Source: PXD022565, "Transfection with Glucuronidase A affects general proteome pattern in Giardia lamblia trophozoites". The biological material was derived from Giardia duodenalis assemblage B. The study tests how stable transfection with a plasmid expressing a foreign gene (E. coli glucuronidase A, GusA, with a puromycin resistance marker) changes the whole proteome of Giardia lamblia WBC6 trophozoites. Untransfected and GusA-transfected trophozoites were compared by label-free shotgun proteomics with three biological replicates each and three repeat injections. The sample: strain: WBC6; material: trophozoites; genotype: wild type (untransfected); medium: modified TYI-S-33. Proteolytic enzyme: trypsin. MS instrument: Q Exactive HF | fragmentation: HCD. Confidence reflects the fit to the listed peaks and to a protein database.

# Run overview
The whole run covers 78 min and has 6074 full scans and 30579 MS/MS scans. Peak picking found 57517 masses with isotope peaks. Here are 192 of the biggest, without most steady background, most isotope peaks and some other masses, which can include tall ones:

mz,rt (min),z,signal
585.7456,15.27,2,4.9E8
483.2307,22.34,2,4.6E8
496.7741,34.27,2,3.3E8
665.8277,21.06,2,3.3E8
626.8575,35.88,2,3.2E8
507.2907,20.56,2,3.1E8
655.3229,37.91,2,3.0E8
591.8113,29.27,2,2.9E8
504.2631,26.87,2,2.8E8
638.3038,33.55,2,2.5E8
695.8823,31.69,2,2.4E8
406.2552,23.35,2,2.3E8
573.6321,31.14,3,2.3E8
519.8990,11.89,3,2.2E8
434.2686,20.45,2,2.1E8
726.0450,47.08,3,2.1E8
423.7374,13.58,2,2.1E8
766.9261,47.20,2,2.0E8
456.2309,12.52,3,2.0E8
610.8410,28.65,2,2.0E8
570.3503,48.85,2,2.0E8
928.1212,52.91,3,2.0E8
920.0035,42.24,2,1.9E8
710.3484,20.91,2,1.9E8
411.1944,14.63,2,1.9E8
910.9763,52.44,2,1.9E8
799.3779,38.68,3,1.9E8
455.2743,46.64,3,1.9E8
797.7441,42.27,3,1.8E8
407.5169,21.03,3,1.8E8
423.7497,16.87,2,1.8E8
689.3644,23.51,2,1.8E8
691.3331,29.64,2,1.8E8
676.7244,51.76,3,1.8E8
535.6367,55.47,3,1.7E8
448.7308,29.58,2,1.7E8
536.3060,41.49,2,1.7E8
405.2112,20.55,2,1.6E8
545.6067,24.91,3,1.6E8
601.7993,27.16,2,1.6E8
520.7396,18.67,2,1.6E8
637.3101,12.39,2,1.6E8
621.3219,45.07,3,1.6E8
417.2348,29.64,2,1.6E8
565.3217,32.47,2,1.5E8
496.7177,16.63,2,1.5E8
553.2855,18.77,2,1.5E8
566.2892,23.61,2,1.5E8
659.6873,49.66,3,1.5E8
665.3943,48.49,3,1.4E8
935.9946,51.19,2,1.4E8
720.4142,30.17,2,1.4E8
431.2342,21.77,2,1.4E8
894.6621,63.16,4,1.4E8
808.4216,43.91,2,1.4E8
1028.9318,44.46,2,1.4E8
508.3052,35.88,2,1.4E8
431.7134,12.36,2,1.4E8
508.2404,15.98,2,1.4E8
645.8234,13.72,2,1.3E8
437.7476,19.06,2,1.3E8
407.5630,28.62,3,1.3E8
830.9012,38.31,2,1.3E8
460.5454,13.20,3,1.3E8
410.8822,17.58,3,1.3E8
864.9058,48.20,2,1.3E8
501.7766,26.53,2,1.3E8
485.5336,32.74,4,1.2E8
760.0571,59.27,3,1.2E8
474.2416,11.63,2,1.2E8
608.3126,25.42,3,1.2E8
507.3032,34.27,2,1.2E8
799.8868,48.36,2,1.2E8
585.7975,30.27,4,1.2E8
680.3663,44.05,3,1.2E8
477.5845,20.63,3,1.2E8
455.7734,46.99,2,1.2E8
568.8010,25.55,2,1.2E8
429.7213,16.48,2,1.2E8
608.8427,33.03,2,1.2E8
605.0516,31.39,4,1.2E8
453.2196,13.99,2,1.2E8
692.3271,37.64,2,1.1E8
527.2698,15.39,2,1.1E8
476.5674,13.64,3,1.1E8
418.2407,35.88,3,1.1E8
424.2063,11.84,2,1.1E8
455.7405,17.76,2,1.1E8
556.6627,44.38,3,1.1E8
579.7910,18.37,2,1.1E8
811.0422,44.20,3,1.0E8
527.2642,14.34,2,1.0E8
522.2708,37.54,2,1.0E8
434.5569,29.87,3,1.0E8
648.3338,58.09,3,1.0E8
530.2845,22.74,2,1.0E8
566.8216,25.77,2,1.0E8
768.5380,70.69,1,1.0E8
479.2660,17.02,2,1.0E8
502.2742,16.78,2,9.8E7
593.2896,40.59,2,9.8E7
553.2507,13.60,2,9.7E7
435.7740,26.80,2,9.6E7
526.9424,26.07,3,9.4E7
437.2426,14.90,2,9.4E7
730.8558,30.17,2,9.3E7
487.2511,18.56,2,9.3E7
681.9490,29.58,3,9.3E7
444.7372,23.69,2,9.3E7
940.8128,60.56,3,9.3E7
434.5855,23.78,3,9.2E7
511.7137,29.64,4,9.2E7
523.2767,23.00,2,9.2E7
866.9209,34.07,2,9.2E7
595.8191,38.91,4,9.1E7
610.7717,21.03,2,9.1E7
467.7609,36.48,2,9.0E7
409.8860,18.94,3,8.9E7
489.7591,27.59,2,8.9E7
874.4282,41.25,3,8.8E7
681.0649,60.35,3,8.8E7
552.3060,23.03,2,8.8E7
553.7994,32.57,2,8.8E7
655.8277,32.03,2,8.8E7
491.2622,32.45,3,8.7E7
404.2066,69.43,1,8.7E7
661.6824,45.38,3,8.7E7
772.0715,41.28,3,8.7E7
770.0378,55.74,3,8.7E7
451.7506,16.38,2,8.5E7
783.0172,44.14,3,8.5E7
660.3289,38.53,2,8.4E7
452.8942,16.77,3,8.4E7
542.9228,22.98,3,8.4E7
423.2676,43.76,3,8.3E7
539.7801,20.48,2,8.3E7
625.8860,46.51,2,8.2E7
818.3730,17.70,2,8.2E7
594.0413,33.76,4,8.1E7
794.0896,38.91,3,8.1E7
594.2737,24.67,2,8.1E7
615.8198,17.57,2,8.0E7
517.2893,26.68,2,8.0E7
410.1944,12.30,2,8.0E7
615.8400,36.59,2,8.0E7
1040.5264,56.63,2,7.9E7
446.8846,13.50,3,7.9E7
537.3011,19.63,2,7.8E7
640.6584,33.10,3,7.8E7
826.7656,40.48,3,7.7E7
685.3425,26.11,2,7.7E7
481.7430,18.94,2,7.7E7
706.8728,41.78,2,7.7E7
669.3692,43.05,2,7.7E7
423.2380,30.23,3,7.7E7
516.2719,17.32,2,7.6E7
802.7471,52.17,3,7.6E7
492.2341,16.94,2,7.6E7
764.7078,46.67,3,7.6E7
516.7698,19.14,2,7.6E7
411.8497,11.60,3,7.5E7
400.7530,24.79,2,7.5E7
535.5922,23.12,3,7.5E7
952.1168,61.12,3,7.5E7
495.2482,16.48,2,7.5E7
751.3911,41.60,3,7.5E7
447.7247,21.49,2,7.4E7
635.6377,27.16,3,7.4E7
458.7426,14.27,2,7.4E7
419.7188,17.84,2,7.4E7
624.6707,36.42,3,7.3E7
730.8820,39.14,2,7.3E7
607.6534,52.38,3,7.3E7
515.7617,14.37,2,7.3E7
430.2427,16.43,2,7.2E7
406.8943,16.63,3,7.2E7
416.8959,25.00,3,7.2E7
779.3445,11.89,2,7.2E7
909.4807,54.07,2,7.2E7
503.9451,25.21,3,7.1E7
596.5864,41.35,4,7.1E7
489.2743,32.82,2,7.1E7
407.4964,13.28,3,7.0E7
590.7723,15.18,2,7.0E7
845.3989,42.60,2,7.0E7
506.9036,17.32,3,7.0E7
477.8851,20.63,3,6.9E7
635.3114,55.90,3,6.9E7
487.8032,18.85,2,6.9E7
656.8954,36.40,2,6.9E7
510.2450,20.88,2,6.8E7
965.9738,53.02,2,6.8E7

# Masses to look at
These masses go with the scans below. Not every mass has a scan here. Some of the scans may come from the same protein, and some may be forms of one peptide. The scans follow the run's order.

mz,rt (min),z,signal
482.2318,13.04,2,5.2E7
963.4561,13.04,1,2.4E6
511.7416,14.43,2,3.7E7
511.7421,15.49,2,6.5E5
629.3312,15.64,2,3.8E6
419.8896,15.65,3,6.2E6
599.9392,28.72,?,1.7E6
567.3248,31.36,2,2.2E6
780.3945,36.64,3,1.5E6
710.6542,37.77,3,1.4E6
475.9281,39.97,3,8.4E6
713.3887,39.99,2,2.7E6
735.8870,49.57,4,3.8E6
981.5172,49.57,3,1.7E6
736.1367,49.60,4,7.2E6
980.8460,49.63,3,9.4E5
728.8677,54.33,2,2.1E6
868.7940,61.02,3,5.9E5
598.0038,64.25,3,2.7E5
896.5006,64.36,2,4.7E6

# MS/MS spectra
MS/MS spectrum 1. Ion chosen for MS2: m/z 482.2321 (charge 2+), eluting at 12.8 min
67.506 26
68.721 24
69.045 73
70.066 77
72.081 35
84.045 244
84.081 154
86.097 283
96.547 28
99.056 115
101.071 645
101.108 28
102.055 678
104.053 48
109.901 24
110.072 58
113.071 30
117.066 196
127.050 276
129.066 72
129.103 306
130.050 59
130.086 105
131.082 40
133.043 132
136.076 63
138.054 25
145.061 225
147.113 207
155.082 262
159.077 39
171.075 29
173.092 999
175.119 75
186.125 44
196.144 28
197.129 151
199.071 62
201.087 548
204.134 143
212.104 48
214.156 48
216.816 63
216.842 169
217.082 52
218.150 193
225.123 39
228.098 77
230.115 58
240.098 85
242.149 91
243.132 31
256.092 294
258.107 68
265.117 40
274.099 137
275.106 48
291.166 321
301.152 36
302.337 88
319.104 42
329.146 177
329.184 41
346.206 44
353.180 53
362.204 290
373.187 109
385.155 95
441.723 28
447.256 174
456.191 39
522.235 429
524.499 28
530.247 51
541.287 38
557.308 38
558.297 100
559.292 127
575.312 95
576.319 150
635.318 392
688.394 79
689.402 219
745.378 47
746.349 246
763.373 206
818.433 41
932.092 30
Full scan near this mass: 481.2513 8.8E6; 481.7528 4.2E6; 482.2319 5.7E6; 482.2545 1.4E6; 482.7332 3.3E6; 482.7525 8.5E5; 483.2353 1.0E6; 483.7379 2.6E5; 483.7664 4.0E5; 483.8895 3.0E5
Fragment assignments: 84.05 imm(E-H2O); 84.08 imm(K-NH3); 86.10 imm(L/I); 101.07 imm(Q); 101.11 imm(K); 102.06 imm(E); 129.10 y1-H2O; 130.09 y1-NH3; 133.04 imm(C(cam)); 147.11 y1; 173.09 a2; 186.13 y2-H2O; 201.09 b2; 204.13 y2; 291.17 y3; 301.15 a3; 329.15 b3; 362.20 y4; 373.19 y7-H2O^2+; 522.24 y5; 635.32 y6; 746.35 y7-NH3; 763.37 y7
Possible identities:
#1 AEQLC[Carbamidomethyl]ASGK - 0.99

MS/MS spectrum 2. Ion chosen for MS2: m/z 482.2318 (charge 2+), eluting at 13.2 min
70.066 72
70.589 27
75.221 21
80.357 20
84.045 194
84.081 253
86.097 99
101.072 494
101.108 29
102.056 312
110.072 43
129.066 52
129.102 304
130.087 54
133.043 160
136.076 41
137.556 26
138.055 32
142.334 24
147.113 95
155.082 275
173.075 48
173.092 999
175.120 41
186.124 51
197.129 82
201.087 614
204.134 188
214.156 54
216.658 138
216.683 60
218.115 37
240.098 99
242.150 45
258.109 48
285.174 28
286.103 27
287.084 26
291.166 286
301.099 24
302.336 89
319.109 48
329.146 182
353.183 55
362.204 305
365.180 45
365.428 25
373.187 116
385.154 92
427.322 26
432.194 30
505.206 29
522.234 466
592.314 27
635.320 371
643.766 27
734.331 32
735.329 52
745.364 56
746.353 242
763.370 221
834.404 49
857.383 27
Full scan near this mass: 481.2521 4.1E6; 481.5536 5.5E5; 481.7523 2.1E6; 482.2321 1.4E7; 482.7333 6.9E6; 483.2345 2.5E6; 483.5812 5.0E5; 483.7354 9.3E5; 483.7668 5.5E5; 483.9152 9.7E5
Same precursor as scan 1 and at about the same time. Recurring here: that scan's b3, y1, y2, y3, y4, y5, y6 and y7.
Fragment assignments: 84.05 imm(E-H2O); 84.08 imm(K-NH3); 86.10 imm(L/I); 101.07 imm(Q); 101.11 imm(K); 102.06 imm(E); 129.10 y1-H2O; 130.09 y1-NH3; 133.04 imm(C(cam)); 147.11 y1; 173.09 a2; 186.12 y2-H2O; 201.09 b2; 204.13 y2; 214.16 int QL-CO; 240.10 int EQ-H2O; 242.15 int QL; 258.11 int EQ; 291.17 y3; 301.10 int C[Carbamidomethyl]AS-H2O; 319.11 int C[Carbamidomethyl]AS; 329.15 b3; 362.20 y4; 373.19 y7-H2O^2+; 432.19 int LC[Carbamidomethyl]AS; 505.21 y5-NH3; 522.23 y5; 635.32 y6; 745.36 y7-H2O; 746.35 y7-NH3; 763.37 y7
Possible identities:
#1 AEQLC[Carbamidomethyl]ASGK - 0.99

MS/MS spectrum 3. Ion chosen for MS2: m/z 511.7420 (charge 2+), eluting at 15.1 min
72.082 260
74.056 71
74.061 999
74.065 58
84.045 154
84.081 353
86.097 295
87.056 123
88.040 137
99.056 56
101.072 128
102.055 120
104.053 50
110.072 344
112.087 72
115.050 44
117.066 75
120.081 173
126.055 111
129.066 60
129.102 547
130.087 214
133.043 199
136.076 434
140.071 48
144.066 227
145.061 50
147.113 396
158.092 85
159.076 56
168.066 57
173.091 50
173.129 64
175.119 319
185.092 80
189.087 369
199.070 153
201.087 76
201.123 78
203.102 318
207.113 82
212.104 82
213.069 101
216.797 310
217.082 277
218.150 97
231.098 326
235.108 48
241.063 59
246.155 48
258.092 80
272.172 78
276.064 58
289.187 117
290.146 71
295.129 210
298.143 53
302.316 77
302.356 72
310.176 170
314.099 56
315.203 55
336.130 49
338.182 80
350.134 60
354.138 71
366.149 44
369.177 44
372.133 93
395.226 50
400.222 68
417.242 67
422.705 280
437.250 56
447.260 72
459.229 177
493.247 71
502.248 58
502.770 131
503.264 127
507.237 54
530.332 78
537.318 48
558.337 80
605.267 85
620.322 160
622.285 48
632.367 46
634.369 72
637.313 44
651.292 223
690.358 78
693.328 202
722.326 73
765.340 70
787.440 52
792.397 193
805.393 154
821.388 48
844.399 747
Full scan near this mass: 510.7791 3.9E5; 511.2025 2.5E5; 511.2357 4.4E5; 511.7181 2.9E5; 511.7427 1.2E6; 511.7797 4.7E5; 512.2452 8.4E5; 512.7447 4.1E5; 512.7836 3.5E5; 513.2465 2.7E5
Fragment assignments: 72.08 imm(V); 74.06 a1; 84.05 imm(E-H2O); 84.08 imm(K-NH3); 102.06 imm(E); 129.10 y1-H2O; 130.09 y1-NH3; 133.04 imm(C(cam)); 147.11 y1; 203.10 a2; 231.10 b2; 315.20 y3-H2O; 493.25 y4; 605.27 y5-NH3; 622.29 y5; 693.33 y6; 792.40 y7
Possible identities:
#1 TEVAEC[Carbamidomethyl]VSK - 0.90

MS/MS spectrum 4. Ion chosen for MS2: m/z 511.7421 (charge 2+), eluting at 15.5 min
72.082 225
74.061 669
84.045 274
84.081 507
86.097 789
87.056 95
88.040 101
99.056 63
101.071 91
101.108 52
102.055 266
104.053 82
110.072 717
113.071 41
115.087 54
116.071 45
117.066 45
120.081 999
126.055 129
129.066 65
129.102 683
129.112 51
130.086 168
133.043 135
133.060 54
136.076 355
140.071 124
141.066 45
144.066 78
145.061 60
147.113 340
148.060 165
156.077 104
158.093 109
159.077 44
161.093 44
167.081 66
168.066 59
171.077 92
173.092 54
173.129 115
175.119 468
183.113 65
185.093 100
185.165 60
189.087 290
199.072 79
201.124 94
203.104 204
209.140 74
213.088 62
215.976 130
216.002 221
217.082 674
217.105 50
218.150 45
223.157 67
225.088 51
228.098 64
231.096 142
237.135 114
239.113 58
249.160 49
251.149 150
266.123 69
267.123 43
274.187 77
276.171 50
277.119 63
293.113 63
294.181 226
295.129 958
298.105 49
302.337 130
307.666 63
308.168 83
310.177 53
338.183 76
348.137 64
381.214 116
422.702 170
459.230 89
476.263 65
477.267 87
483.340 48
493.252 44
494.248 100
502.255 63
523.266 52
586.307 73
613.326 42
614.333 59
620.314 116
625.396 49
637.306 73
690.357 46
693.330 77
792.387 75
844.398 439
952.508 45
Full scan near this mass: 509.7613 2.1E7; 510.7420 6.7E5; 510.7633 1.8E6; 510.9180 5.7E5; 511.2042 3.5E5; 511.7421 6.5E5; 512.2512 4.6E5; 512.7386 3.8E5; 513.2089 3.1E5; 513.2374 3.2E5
Same precursor as scan 3 and at about the same time. Shared peaks include that scan's b2, y1, y4, y6 and y7.
Fragment assignments: 72.08 imm(V); 74.06 a1; 84.05 imm(E-H2O); 84.08 imm(K-NH3); 101.11 imm(K); 102.06 imm(E); 129.10 y1-H2O; 130.09 y1-NH3; 133.04 imm(C(cam)); 147.11 y1; 203.10 a2; 213.09 b2-H2O; 231.10 b2; 493.25 y4; 693.33 y6; 792.39 y7
Possible identities:
#1 TEVAEC[Carbamidomethyl]VSK - 0.90

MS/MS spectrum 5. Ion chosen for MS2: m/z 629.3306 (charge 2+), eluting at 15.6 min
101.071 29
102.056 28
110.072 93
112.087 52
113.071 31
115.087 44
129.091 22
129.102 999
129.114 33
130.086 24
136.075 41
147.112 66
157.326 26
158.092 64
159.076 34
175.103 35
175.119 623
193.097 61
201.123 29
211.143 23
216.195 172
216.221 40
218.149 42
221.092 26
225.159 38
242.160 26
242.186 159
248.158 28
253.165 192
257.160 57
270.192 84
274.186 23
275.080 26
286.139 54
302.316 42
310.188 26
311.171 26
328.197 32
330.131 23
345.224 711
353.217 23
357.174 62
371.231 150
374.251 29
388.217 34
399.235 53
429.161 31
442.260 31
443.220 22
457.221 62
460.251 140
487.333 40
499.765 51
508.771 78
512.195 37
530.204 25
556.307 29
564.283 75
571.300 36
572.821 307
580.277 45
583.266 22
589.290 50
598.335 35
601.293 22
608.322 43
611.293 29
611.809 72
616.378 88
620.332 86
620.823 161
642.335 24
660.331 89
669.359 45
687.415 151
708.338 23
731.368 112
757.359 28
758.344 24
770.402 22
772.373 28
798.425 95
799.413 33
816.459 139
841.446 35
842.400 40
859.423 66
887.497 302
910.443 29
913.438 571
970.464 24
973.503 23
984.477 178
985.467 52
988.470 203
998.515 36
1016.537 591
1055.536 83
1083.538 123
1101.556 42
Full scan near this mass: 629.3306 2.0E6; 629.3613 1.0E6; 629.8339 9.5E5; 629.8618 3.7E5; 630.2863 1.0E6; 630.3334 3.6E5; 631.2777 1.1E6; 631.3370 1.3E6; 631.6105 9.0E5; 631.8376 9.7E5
Fragment assignments: 101.07 imm(Q); 102.06 imm(E); 112.09 imm(R-NH3); 129.11 imm(R); 158.09 y1-NH3; 175.12 y1; 253.17 b2-NH3; 257.16 y2-NH3; 270.19 b2; 274.19 y2; 286.14 int DAV; 328.20 y3-NH3; 345.22 y3; 399.24 b3; 443.22 y4-NH3; 457.22 b8^2+; 460.25 y4; 589.29 y5; 598.34 b5; 620.33 p-H2O^2+; 620.82 p-NH3^2+; 660.33 y6; 669.36 b6; 731.37 y7; 842.40 y8-NH3; 859.42 y8; 913.44 b8; 970.46 y9-H2O; 984.48 b9; 988.47 y9; 1083.54 b10
Possible identities:
#1 LREQAAEDAVR - 0.99

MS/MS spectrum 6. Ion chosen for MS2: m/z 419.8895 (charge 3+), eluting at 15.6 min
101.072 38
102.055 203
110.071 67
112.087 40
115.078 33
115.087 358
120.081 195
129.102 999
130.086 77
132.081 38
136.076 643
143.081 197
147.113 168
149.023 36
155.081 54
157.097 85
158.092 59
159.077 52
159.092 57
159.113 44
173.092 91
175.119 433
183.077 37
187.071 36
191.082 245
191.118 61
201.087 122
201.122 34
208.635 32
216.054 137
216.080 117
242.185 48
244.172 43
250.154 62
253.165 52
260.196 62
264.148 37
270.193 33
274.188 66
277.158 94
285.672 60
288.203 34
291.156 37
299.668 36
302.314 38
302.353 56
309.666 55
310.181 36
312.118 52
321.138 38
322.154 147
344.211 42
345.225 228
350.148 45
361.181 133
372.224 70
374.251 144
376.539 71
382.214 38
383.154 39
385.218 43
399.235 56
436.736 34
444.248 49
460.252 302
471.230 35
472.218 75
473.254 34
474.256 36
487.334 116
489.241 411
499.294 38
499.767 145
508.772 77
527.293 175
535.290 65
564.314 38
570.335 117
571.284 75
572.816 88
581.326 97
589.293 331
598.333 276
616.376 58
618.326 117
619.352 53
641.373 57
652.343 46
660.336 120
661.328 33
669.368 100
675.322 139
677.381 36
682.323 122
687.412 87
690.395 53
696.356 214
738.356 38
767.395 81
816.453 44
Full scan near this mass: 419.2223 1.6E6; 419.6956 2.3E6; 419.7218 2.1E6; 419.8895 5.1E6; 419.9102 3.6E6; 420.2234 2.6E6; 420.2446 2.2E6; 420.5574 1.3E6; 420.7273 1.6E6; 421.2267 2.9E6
The same neutral mass as scan 5, at another charge and at about the same time. Shared peaks include scan 5's b5, b6, y1, y2, y3, y4, y5 and y6.
Fragment assignments: 101.07 imm(Q); 102.06 imm(E); 112.09 imm(R-NH3); 158.09 y1-NH3; 175.12 y1; 191.12 b3-H2O^2+; 253.17 b2-NH3; 264.15 b4^2+; 270.19 b2; 274.19 y2; 291.16 b5-NH3^2+; 299.67 b5^2+; 322.15 y6-NH3^2+; 345.23 y3; 399.24 b3; 460.25 y4; 527.29 b4; 570.34 a5; 571.28 y5-H2O; 589.29 y5; 598.33 b5; 641.37 a6; 652.34 b6-NH3; 660.34 y6; 669.37 b6
Possible identities:
#1 LREQAAEDAVR - 0.99
Probable second peptide in the scan: LKEAEAELAKR (3+, m/z 419.91): 242.19 b2; 374.25 y3; 487.33 y4; 616.38 y5; 687.41 y6; 816.45 y7

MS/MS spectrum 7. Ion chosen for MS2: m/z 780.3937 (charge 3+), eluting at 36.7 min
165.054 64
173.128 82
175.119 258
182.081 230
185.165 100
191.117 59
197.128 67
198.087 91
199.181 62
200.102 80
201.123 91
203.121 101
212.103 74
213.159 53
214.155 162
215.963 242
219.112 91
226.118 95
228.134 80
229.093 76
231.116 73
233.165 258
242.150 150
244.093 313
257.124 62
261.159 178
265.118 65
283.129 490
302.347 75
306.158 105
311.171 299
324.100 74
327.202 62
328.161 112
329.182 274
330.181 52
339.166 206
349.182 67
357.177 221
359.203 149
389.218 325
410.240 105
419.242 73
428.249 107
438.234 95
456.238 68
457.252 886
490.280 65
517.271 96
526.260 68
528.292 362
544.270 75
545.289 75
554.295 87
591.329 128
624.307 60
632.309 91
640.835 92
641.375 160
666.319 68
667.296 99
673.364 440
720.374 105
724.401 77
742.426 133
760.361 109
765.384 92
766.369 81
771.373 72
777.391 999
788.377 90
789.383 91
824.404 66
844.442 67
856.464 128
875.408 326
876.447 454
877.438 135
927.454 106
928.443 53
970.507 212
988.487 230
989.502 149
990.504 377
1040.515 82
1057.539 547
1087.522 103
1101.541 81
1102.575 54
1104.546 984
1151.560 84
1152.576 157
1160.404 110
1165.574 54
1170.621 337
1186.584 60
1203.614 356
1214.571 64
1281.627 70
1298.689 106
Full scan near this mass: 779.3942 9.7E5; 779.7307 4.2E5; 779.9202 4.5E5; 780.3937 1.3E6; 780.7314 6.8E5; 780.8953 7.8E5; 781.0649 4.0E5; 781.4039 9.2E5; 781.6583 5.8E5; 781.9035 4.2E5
Fragment assignments: 175.12 y1; 200.10 b2; 257.12 b3; 359.20 y3; 517.27 y5; 545.29 b11-H2O^2+; 554.30 b11^2+; 632.31 y6; 724.40 b7; 760.36 y7; 988.49 y9; 989.50 b10-NH3; 1101.54 y10; 1214.57 y11-H2O
Possible identities:
#1 AQGRPLTPNATMLLDQDSAPSR - 0.90

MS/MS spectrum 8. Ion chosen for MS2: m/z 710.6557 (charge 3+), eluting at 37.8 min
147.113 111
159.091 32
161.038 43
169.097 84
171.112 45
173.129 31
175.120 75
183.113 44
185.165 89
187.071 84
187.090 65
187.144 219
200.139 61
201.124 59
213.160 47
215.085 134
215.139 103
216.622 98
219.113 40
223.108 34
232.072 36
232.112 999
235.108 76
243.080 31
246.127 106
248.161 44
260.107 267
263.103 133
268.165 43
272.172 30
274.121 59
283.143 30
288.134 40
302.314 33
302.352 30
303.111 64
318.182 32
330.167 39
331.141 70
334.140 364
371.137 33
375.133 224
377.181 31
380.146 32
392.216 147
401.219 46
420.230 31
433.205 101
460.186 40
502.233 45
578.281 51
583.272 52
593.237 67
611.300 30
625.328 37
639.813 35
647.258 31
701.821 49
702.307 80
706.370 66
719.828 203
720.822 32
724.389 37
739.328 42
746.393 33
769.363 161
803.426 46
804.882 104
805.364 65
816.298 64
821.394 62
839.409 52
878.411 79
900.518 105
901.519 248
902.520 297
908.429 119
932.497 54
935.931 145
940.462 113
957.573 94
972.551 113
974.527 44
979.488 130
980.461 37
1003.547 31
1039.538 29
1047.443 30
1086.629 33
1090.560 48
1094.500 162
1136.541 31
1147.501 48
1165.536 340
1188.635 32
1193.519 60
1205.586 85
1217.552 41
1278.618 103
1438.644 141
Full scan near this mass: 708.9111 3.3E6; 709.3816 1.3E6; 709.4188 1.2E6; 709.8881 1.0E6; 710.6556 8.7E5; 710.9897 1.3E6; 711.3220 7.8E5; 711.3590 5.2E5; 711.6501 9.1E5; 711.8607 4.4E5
Fragment assignments: 147.11 y1; 171.11 int AV; 187.07 int AD; 200.14 int KA; 219.11 int FA; 232.11 a2; 235.11 int DF-CO; 246.13 int C[Carbamidomethyl]I-CO; 248.16 y2; 260.11 b2; 263.10 int DF; 274.12 int C[Carbamidomethyl]I; 318.18 int FAV; 334.14 int DFA; 375.13 b3; 392.22 y4; 460.19 int C[Carbamidomethyl]IAD; 578.28 y6; 583.27 y12^2+; 593.24 b5; 639.81 y13^2+; 706.37 y7; 719.83 y14^2+; 769.36 y15^2+; 804.88 y16^2+; 821.39 y8; 878.41 y17^2+; 908.43 y9; 935.93 y18^2+; 1094.50 y11; 1165.54 y12; 1278.62 y13; 1438.64 y14
Possible identities:
#1 C[Carbamidomethyl]VDFAVC[Carbamidomethyl]IADASDKADSGTK - 0.99

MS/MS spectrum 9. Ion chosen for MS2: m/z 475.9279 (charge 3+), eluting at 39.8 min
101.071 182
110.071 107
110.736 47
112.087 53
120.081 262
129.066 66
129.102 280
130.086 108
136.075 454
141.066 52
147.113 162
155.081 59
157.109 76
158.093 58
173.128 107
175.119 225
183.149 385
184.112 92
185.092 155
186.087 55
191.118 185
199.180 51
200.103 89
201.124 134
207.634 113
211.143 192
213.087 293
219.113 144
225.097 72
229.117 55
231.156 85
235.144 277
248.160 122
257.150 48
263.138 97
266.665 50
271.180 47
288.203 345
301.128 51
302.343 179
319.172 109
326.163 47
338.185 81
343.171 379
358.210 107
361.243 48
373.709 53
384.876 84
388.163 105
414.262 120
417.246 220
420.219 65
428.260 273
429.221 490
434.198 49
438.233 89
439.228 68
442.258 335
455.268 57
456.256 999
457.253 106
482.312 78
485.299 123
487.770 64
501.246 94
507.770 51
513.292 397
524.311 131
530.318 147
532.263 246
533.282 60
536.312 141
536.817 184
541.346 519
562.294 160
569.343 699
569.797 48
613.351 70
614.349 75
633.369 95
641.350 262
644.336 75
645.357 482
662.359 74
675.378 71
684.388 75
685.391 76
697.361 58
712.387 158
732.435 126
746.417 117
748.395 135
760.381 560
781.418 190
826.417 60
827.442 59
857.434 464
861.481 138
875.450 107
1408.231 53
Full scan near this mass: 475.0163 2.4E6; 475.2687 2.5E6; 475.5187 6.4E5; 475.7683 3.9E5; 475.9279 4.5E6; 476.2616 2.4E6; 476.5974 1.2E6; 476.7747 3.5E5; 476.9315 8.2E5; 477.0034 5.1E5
Fragment assignments: 112.09 imm(R-NH3); 157.11 y1-H2O; 158.09 y1-NH3; 175.12 y1; 271.18 y2-NH3; 288.20 y2; 343.17 b3; 417.25 y3; 420.22 y7-H2O^2+; 428.26 a4; 429.22 y7^2+; 439.23 b4-NH3; 456.26 b4; 541.35 a5; 569.34 b5; 645.36 y5; 760.38 y6; 781.42 b7; 857.43 y7
Possible identities:
#1 RGELLPDLDEIR - 0.99
Probable second peptide in the scan: VKDFATVYVEAIKDSGR (4+, m/z 475.25): 319.17 y3; 434.20 y4; 562.29 y5; 675.38 y6; 746.42 y7

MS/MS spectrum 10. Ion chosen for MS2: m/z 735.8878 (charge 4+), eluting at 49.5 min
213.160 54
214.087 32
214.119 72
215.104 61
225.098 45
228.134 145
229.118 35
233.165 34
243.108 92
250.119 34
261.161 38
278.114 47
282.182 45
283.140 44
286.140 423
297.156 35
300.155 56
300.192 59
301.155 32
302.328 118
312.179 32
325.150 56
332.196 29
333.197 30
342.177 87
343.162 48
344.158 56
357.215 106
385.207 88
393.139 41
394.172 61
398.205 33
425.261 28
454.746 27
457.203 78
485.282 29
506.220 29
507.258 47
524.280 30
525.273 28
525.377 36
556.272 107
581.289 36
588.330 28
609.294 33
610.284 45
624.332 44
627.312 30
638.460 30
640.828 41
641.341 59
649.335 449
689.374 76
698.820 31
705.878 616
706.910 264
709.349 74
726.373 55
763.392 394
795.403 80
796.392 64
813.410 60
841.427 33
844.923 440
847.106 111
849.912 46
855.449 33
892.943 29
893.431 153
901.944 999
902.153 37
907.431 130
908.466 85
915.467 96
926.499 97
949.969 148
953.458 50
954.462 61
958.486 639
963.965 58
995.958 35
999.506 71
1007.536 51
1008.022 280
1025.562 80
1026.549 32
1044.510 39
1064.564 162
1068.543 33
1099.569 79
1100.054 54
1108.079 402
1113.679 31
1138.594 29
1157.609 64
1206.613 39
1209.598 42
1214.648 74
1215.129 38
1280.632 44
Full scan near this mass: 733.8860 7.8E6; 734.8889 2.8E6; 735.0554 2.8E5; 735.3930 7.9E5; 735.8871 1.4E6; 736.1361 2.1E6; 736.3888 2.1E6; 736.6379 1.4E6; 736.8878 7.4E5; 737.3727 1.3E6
Fragment assignments: 213.16 int LV; 214.12 int NV; 215.10 int DV; 228.13 int VQ; 229.12 int ID; 243.11 int QN; 250.12 int NY-CO; 278.11 int NY; 282.18 int VSL-H2O; 286.14 b3; 300.19 int VSL; 312.18 y2; 342.18 int VQN; 343.16 int DVQ; 357.22 a4; 385.21 b4; 393.14 int NYD; 425.26 y3; 457.20 int DVQN; 588.33 y4; 609.29 b6-H2O; 610.28 b6-NH3; 627.31 b6; 640.83 y10-NH3^2+; 649.34 y10^2+; 689.37 y5; 705.88 y11^2+; 709.35 b7-NH3; 726.37 b7; 763.39 y12^2+; 795.40 b8-H2O; 813.41 b8; 844.92 y13^2+; 892.94 y14-H2O^2+; 893.43 y14-NH3^2+; 901.94 y14^2+; 915.47 y7; 926.50 b9; 949.97 y15-NH3^2+; 958.49 y15^2+; 999.51 y16-NH3^2+; 1008.02 y16^2+; 1025.56 b10; 1044.51 y8; 1064.56 y17^2+; 1099.57 y18-NH3^2+; 1108.08 y18^2+; 1157.61 y19^2+; 1280.63 y10-NH3
Possible identities:
#1 GIDVQNVSLVINYDIPREPETYLHR - 0.99

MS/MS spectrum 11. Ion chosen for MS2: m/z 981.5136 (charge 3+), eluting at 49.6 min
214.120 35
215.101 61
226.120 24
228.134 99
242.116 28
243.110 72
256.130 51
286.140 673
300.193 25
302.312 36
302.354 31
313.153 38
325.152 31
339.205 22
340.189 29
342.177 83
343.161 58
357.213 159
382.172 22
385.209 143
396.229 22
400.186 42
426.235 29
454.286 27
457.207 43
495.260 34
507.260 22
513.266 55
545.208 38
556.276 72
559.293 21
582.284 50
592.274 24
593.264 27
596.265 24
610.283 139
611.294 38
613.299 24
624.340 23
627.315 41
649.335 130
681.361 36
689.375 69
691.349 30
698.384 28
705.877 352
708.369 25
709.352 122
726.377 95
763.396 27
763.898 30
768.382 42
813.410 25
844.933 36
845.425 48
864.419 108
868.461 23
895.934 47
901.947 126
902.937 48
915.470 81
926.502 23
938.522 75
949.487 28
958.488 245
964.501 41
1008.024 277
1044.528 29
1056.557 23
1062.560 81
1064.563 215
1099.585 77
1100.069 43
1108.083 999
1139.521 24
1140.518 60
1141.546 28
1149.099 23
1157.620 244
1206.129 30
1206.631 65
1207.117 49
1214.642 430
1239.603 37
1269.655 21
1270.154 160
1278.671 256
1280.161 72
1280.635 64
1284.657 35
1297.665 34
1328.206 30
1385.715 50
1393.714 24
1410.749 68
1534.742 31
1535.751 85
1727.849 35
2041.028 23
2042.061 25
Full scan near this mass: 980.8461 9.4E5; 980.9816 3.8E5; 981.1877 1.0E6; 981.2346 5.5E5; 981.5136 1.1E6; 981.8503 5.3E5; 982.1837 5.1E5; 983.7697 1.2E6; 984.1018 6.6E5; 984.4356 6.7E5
Fragment assignments: 214.12 int NV; 215.10 int DV; 228.13 int VQ; 243.11 int QN; 286.14 b3; 300.19 int VSL; 342.18 int VQN; 343.16 int DVQ; 357.21 a4; 385.21 b4; 457.21 int DVQN; 495.26 b5-H2O; 513.27 b5; 610.28 b6-NH3; 627.32 b6; 649.34 y10^2+; 689.38 y5; 698.38 a7; 705.88 y11^2+; 708.37 b7-H2O; 709.35 b7-NH3; 726.38 b7; 763.40 y12^2+; 763.90 y12^2+ isotope; 813.41 b8; 844.93 y13^2+; 901.95 y14^2+; 915.47 y7; 926.50 b9; 949.49 y15-H2O^2+; 958.49 y15^2+; 1008.02 y16^2+; 1044.53 y8; 1064.56 y17^2+; 1099.59 y18-NH3^2+; 1108.08 y18^2+; 1149.10 y19-NH3^2+; 1157.62 y19^2+; 1206.13 y20-NH3^2+; 1206.63 y20-NH3^2+ isotope; 1214.64 y20^2+; 1269.66 y21-H2O^2+; 1270.15 y21-NH3^2+; 1278.67 y21^2+; 1280.64 y10-NH3; 1297.67 y10; 1328.21 y22^2+; 1385.72 y23^2+; 1393.71 y11-NH3; 1410.75 y11
Possible identities:
#1 GIDVQNVSLVINYDIPREPETYLHR picked at isotope +2 - 0.99

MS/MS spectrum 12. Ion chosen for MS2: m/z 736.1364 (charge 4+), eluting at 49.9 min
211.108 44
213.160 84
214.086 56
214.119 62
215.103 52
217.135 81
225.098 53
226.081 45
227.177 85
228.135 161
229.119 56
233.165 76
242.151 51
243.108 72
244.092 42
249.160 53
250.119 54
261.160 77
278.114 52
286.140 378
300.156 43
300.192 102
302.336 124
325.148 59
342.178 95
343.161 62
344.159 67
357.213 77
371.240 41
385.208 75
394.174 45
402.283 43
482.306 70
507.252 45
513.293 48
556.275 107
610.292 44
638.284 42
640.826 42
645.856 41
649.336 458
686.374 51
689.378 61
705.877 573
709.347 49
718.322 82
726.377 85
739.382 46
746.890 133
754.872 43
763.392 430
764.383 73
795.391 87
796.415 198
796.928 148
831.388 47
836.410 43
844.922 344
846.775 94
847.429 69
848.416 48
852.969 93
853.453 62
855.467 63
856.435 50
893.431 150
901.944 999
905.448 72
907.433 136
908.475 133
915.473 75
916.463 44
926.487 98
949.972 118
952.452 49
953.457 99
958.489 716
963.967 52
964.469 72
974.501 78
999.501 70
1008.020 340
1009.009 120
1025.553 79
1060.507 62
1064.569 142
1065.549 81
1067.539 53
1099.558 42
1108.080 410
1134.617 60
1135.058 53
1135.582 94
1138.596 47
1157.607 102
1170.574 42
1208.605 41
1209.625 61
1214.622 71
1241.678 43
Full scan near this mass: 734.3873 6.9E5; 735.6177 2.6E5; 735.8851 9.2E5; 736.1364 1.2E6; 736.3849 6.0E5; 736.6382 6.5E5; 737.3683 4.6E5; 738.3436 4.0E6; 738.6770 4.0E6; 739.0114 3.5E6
Fragment assignments: 213.16 int LV; 214.12 int NV; 215.10 int DV; 228.14 int VQ; 229.12 int ID; 243.11 int QN; 250.12 int NY-CO; 278.11 int NY; 286.14 b3; 300.19 int VSL; 342.18 int VQN; 343.16 int DVQ; 357.21 a4; 385.21 b4; 640.83 y10-NH3^2+; 649.34 y10^2+; 689.38 y5; 705.88 y11^2+; 709.35 b7-NH3; 726.38 b7; 754.87 y12-NH3^2+; 763.39 y12^2+; 795.39 b8-H2O; 836.41 y13-NH3^2+; 844.92 y13^2+; 893.43 y14-NH3^2+; 901.94 y14^2+; 908.48 b9-H2O; 915.47 y7; 926.49 b9; 949.97 y15-NH3^2+; 958.49 y15^2+; 999.50 y16-NH3^2+; 1008.02 y16^2+; 1025.55 b10; 1064.57 y17^2+; 1099.56 y18-NH3^2+; 1108.08 y18^2+; 1157.61 y19^2+; 1214.62 y20^2+
Possible identities:
#1 GIDVQNVSLVINYDIPREPETYLHR picked at isotope +1 - 0.99

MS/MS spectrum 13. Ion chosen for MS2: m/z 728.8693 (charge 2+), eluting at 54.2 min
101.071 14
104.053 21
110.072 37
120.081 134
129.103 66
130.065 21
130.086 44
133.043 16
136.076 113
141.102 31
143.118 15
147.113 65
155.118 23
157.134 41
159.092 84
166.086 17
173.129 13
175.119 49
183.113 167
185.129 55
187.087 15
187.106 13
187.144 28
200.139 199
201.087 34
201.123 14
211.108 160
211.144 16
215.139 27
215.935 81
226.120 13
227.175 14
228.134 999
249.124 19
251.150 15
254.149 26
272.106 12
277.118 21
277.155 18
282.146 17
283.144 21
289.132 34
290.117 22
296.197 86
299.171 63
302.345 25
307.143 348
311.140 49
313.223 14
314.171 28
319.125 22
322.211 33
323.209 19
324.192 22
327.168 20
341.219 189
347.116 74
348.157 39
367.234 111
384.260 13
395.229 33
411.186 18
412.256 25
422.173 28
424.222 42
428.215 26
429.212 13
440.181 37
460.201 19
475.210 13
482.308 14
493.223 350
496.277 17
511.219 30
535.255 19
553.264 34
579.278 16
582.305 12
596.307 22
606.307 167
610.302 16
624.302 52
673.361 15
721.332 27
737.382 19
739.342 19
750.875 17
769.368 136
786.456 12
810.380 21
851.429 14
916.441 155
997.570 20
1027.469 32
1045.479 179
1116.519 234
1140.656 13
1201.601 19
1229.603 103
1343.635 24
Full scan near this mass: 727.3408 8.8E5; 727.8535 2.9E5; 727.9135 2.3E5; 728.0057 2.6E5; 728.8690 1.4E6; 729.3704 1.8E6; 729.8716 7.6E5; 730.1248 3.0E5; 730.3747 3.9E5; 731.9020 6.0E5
Fragment assignments: 120.08 imm(F); 129.10 y1-H2O; 130.09 y1-NH3; 133.04 imm(C(cam)); 136.08 imm(Y); 147.11 y1; 157.13 int LA-CO; 159.09 imm(W); 185.13 int LA; 200.14 a2; 201.09 int AE; 211.11 b2-NH3; 228.13 b2; 249.12 int EF-CO; 277.12 int EF; 277.16 int YL; 283.14 int FY-CO; 289.13 y2-H2O; 290.12 y2-NH3; 299.17 int NLA; 307.14 y2; 311.14 int FY; 313.22 a3; 314.17 int LAE; 319.13 int WC[Carbamidomethyl]-CO; 323.21 b3-H2O; 324.19 b3-NH3; 341.22 b3; 347.12 int WC[Carbamidomethyl]; 348.16 int AEF; 384.26 a4; 395.23 b4-NH3; 412.26 b4; 422.17 int EFY-H2O; 424.22 int FYL; 428.22 int NLAE; 440.18 int EFY; 460.20 int LWC[Carbamidomethyl]; 475.21 y3-H2O; 493.22 y3; 511.22 int AEFY; 553.26 int EFYL; 606.31 y4; 610.30 int FYLW; 769.37 y5; 851.43 b7; 916.44 y6; 1027.47 y7-H2O; 1045.48 y7; 1116.52 y8; 1229.60 y9; 1343.64 y10
Possible identities:
#1 LNLAEFYLWC[Carbamidomethyl]K - 0.99

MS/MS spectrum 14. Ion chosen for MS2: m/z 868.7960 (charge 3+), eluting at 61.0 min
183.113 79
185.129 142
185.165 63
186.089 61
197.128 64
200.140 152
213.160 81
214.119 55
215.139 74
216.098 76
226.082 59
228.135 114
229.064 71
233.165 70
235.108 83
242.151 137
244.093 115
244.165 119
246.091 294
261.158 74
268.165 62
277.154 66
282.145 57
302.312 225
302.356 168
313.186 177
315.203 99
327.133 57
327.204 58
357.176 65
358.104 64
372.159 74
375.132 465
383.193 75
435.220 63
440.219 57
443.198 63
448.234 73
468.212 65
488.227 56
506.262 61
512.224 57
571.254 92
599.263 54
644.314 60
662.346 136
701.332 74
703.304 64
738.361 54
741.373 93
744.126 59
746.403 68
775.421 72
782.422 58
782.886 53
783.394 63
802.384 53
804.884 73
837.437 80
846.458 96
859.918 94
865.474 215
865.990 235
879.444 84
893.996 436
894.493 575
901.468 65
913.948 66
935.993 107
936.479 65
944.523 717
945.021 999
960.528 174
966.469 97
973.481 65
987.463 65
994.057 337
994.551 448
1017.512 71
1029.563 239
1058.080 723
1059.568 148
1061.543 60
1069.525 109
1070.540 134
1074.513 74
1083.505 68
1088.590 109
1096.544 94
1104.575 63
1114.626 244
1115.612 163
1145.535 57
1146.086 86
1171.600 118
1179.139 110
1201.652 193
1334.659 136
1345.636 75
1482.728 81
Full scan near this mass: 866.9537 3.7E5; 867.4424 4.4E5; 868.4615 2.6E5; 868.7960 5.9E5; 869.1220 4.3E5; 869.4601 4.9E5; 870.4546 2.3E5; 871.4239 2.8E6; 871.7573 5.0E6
Fragment assignments: 185.13 b2; 313.19 b3; 435.22 y4; 506.26 y5; 662.35 y7; 741.37 y14^2+; 775.42 y8; 846.46 b8; 879.44 b15^2+; 935.99 y17^2+; 1017.51 y18^2+; 1070.54 y11; 1096.54 y20^2+; 1146.09 y21^2+; 1171.60 y12; 1334.66 y13
Possible identities:
#1 ALQVASYLYLFYTSHAIGVANSSK picked at isotope +1 - 0.90

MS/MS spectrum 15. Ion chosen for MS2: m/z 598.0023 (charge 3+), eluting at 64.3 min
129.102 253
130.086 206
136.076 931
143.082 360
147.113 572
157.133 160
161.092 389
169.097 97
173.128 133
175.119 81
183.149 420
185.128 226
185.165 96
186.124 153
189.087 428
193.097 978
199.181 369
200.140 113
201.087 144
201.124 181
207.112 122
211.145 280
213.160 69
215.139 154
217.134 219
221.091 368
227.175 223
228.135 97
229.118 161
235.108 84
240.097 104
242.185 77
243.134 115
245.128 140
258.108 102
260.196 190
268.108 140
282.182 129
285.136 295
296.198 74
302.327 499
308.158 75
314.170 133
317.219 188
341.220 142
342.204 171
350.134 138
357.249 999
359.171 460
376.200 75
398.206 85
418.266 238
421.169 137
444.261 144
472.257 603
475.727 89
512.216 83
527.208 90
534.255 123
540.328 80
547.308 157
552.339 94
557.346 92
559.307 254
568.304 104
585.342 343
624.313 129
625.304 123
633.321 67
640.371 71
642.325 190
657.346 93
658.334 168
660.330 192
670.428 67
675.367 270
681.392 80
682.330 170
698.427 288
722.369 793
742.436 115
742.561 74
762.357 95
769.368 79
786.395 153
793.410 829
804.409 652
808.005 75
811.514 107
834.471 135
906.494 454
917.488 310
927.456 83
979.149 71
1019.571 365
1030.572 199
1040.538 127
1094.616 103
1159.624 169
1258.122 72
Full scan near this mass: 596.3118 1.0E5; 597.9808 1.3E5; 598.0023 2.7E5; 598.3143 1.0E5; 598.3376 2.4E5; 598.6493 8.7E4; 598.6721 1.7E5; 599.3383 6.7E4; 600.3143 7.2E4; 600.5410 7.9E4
Fragment assignments: 129.10 y1-H2O; 130.09 y1-NH3; 136.08 imm(Y); 147.11 y1; 161.09 a2; 189.09 b2; 242.19 y2-H2O; 260.20 y2; 341.22 int NLI; 357.25 y3; 359.17 int PFN; 472.26 int PFNL; 559.31 y5; 585.34 int PFNLI; 642.33 b6-H2O; 660.33 b6; 698.43 int PFNLIL; 722.37 y6; 793.41 y7; 906.49 y8; 1019.57 y9
Possible identities:
#1 STPFNLILLAYSDPLK - 0.99
Probable second peptide in the scan: GYEAIVELLEQETGIK (3+, m/z 597.98): 221.09 b2; 317.22 y3; 350.13 b3; 418.27 y4; 421.17 b4; 534.26 b5; 547.31 y5; 633.32 b6; 675.37 y6; 804.41 y7; 917.49 y8; 1030.57 y9; 1159.62 y10

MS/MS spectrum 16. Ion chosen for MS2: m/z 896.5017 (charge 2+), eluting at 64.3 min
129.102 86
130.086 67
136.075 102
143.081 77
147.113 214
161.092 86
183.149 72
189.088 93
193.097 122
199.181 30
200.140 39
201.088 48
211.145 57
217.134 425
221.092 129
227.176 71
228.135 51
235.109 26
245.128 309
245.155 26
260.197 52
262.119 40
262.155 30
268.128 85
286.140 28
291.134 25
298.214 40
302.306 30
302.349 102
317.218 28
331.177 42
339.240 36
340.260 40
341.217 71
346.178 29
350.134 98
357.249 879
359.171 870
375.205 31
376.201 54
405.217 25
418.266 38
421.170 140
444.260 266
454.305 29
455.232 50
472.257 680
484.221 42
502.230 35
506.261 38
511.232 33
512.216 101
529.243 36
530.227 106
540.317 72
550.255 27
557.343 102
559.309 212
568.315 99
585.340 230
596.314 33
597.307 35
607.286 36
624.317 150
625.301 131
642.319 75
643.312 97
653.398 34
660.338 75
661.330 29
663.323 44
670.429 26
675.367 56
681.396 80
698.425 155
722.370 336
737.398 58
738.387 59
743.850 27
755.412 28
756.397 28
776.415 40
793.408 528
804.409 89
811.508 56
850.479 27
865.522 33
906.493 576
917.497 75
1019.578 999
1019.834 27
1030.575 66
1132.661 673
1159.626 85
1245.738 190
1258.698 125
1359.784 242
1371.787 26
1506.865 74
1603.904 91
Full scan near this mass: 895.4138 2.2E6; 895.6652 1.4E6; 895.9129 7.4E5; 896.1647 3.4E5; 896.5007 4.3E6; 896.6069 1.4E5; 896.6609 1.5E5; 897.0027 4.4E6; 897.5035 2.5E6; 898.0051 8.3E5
Same neutral mass as scan 15, in a different charge state and at about the same time. Shared peaks include that scan's y1, y2, y3, y5, y6, y7, y8 and y9.
Fragment assignments: 129.10 y1-H2O; 130.09 y1-NH3; 136.08 imm(Y); 147.11 y1; 161.09 a2; 183.15 int PL-CO; 189.09 b2; 199.18 int LI-CO; 200.14 int NL-CO; 211.15 int PL; 217.13 int PF-CO; 227.18 int LI; 228.14 int NL; 235.11 int AY; 245.13 int PF; 260.20 y2; 262.12 int FN; 268.13 b3-H2O; 286.14 b3; 298.21 int LLA; 339.24 y3-H2O; 340.26 int LIL; 341.22 int NLI; 346.18 int TPF; 357.25 y3; 359.17 int PFN; 375.21 int FNL; 454.31 int NLIL; 472.26 int PFNL; 529.24 b5-H2O; 530.23 b5-NH3; 559.31 y5; 585.34 int PFNLI; 642.32 b6-H2O; 643.31 b6-NH3; 660.34 b6; 698.43 int PFNLIL; 722.37 y6; 755.41 b7-H2O; 756.40 b7-NH3; 793.41 y7; 906.49 y8; 1019.58 y9; 1132.66 y10; 1245.74 y11; 1359.78 y12; 1506.87 y13; 1603.90 y14
Possible identities:
#1 STPFNLILLAYSDPLK - 0.99

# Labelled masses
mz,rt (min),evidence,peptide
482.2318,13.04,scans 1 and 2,AEQLC[Carbamidomethyl]ASGK
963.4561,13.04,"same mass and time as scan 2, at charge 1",AEQLC[Carbamidomethyl]ASGK
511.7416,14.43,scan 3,TEVAEC[Carbamidomethyl]VSK
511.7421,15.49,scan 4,TEVAEC[Carbamidomethyl]VSK
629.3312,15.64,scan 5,LREQAAEDAVR
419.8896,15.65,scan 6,LREQAAEDAVR
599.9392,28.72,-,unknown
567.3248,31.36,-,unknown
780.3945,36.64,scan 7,AQGRPLTPNATMLLDQDSAPSR
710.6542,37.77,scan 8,C[Carbamidomethyl]VDFAVC[Carbamidomethyl]IADASDKADSGTK
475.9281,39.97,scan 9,RGELLPDLDEIR
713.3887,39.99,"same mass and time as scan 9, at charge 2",RGELLPDLDEIR
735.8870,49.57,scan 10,GIDVQNVSLVINYDIPREPETYLHR
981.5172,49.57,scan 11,GIDVQNVSLVINYDIPREPETYLHR picked at isotope +2
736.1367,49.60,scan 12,GIDVQNVSLVINYDIPREPETYLHR picked at isotope +1
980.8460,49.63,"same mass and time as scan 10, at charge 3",GIDVQNVSLVINYDIPREPETYLHR
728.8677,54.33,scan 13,LNLAEFYLWC[Carbamidomethyl]K
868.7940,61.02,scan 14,ALQVASYLYLFYTSHAIGVANSSK picked at isotope +1
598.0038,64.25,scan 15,STPFNLILLAYSDPLK
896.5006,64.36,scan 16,STPFNLILLAYSDPLK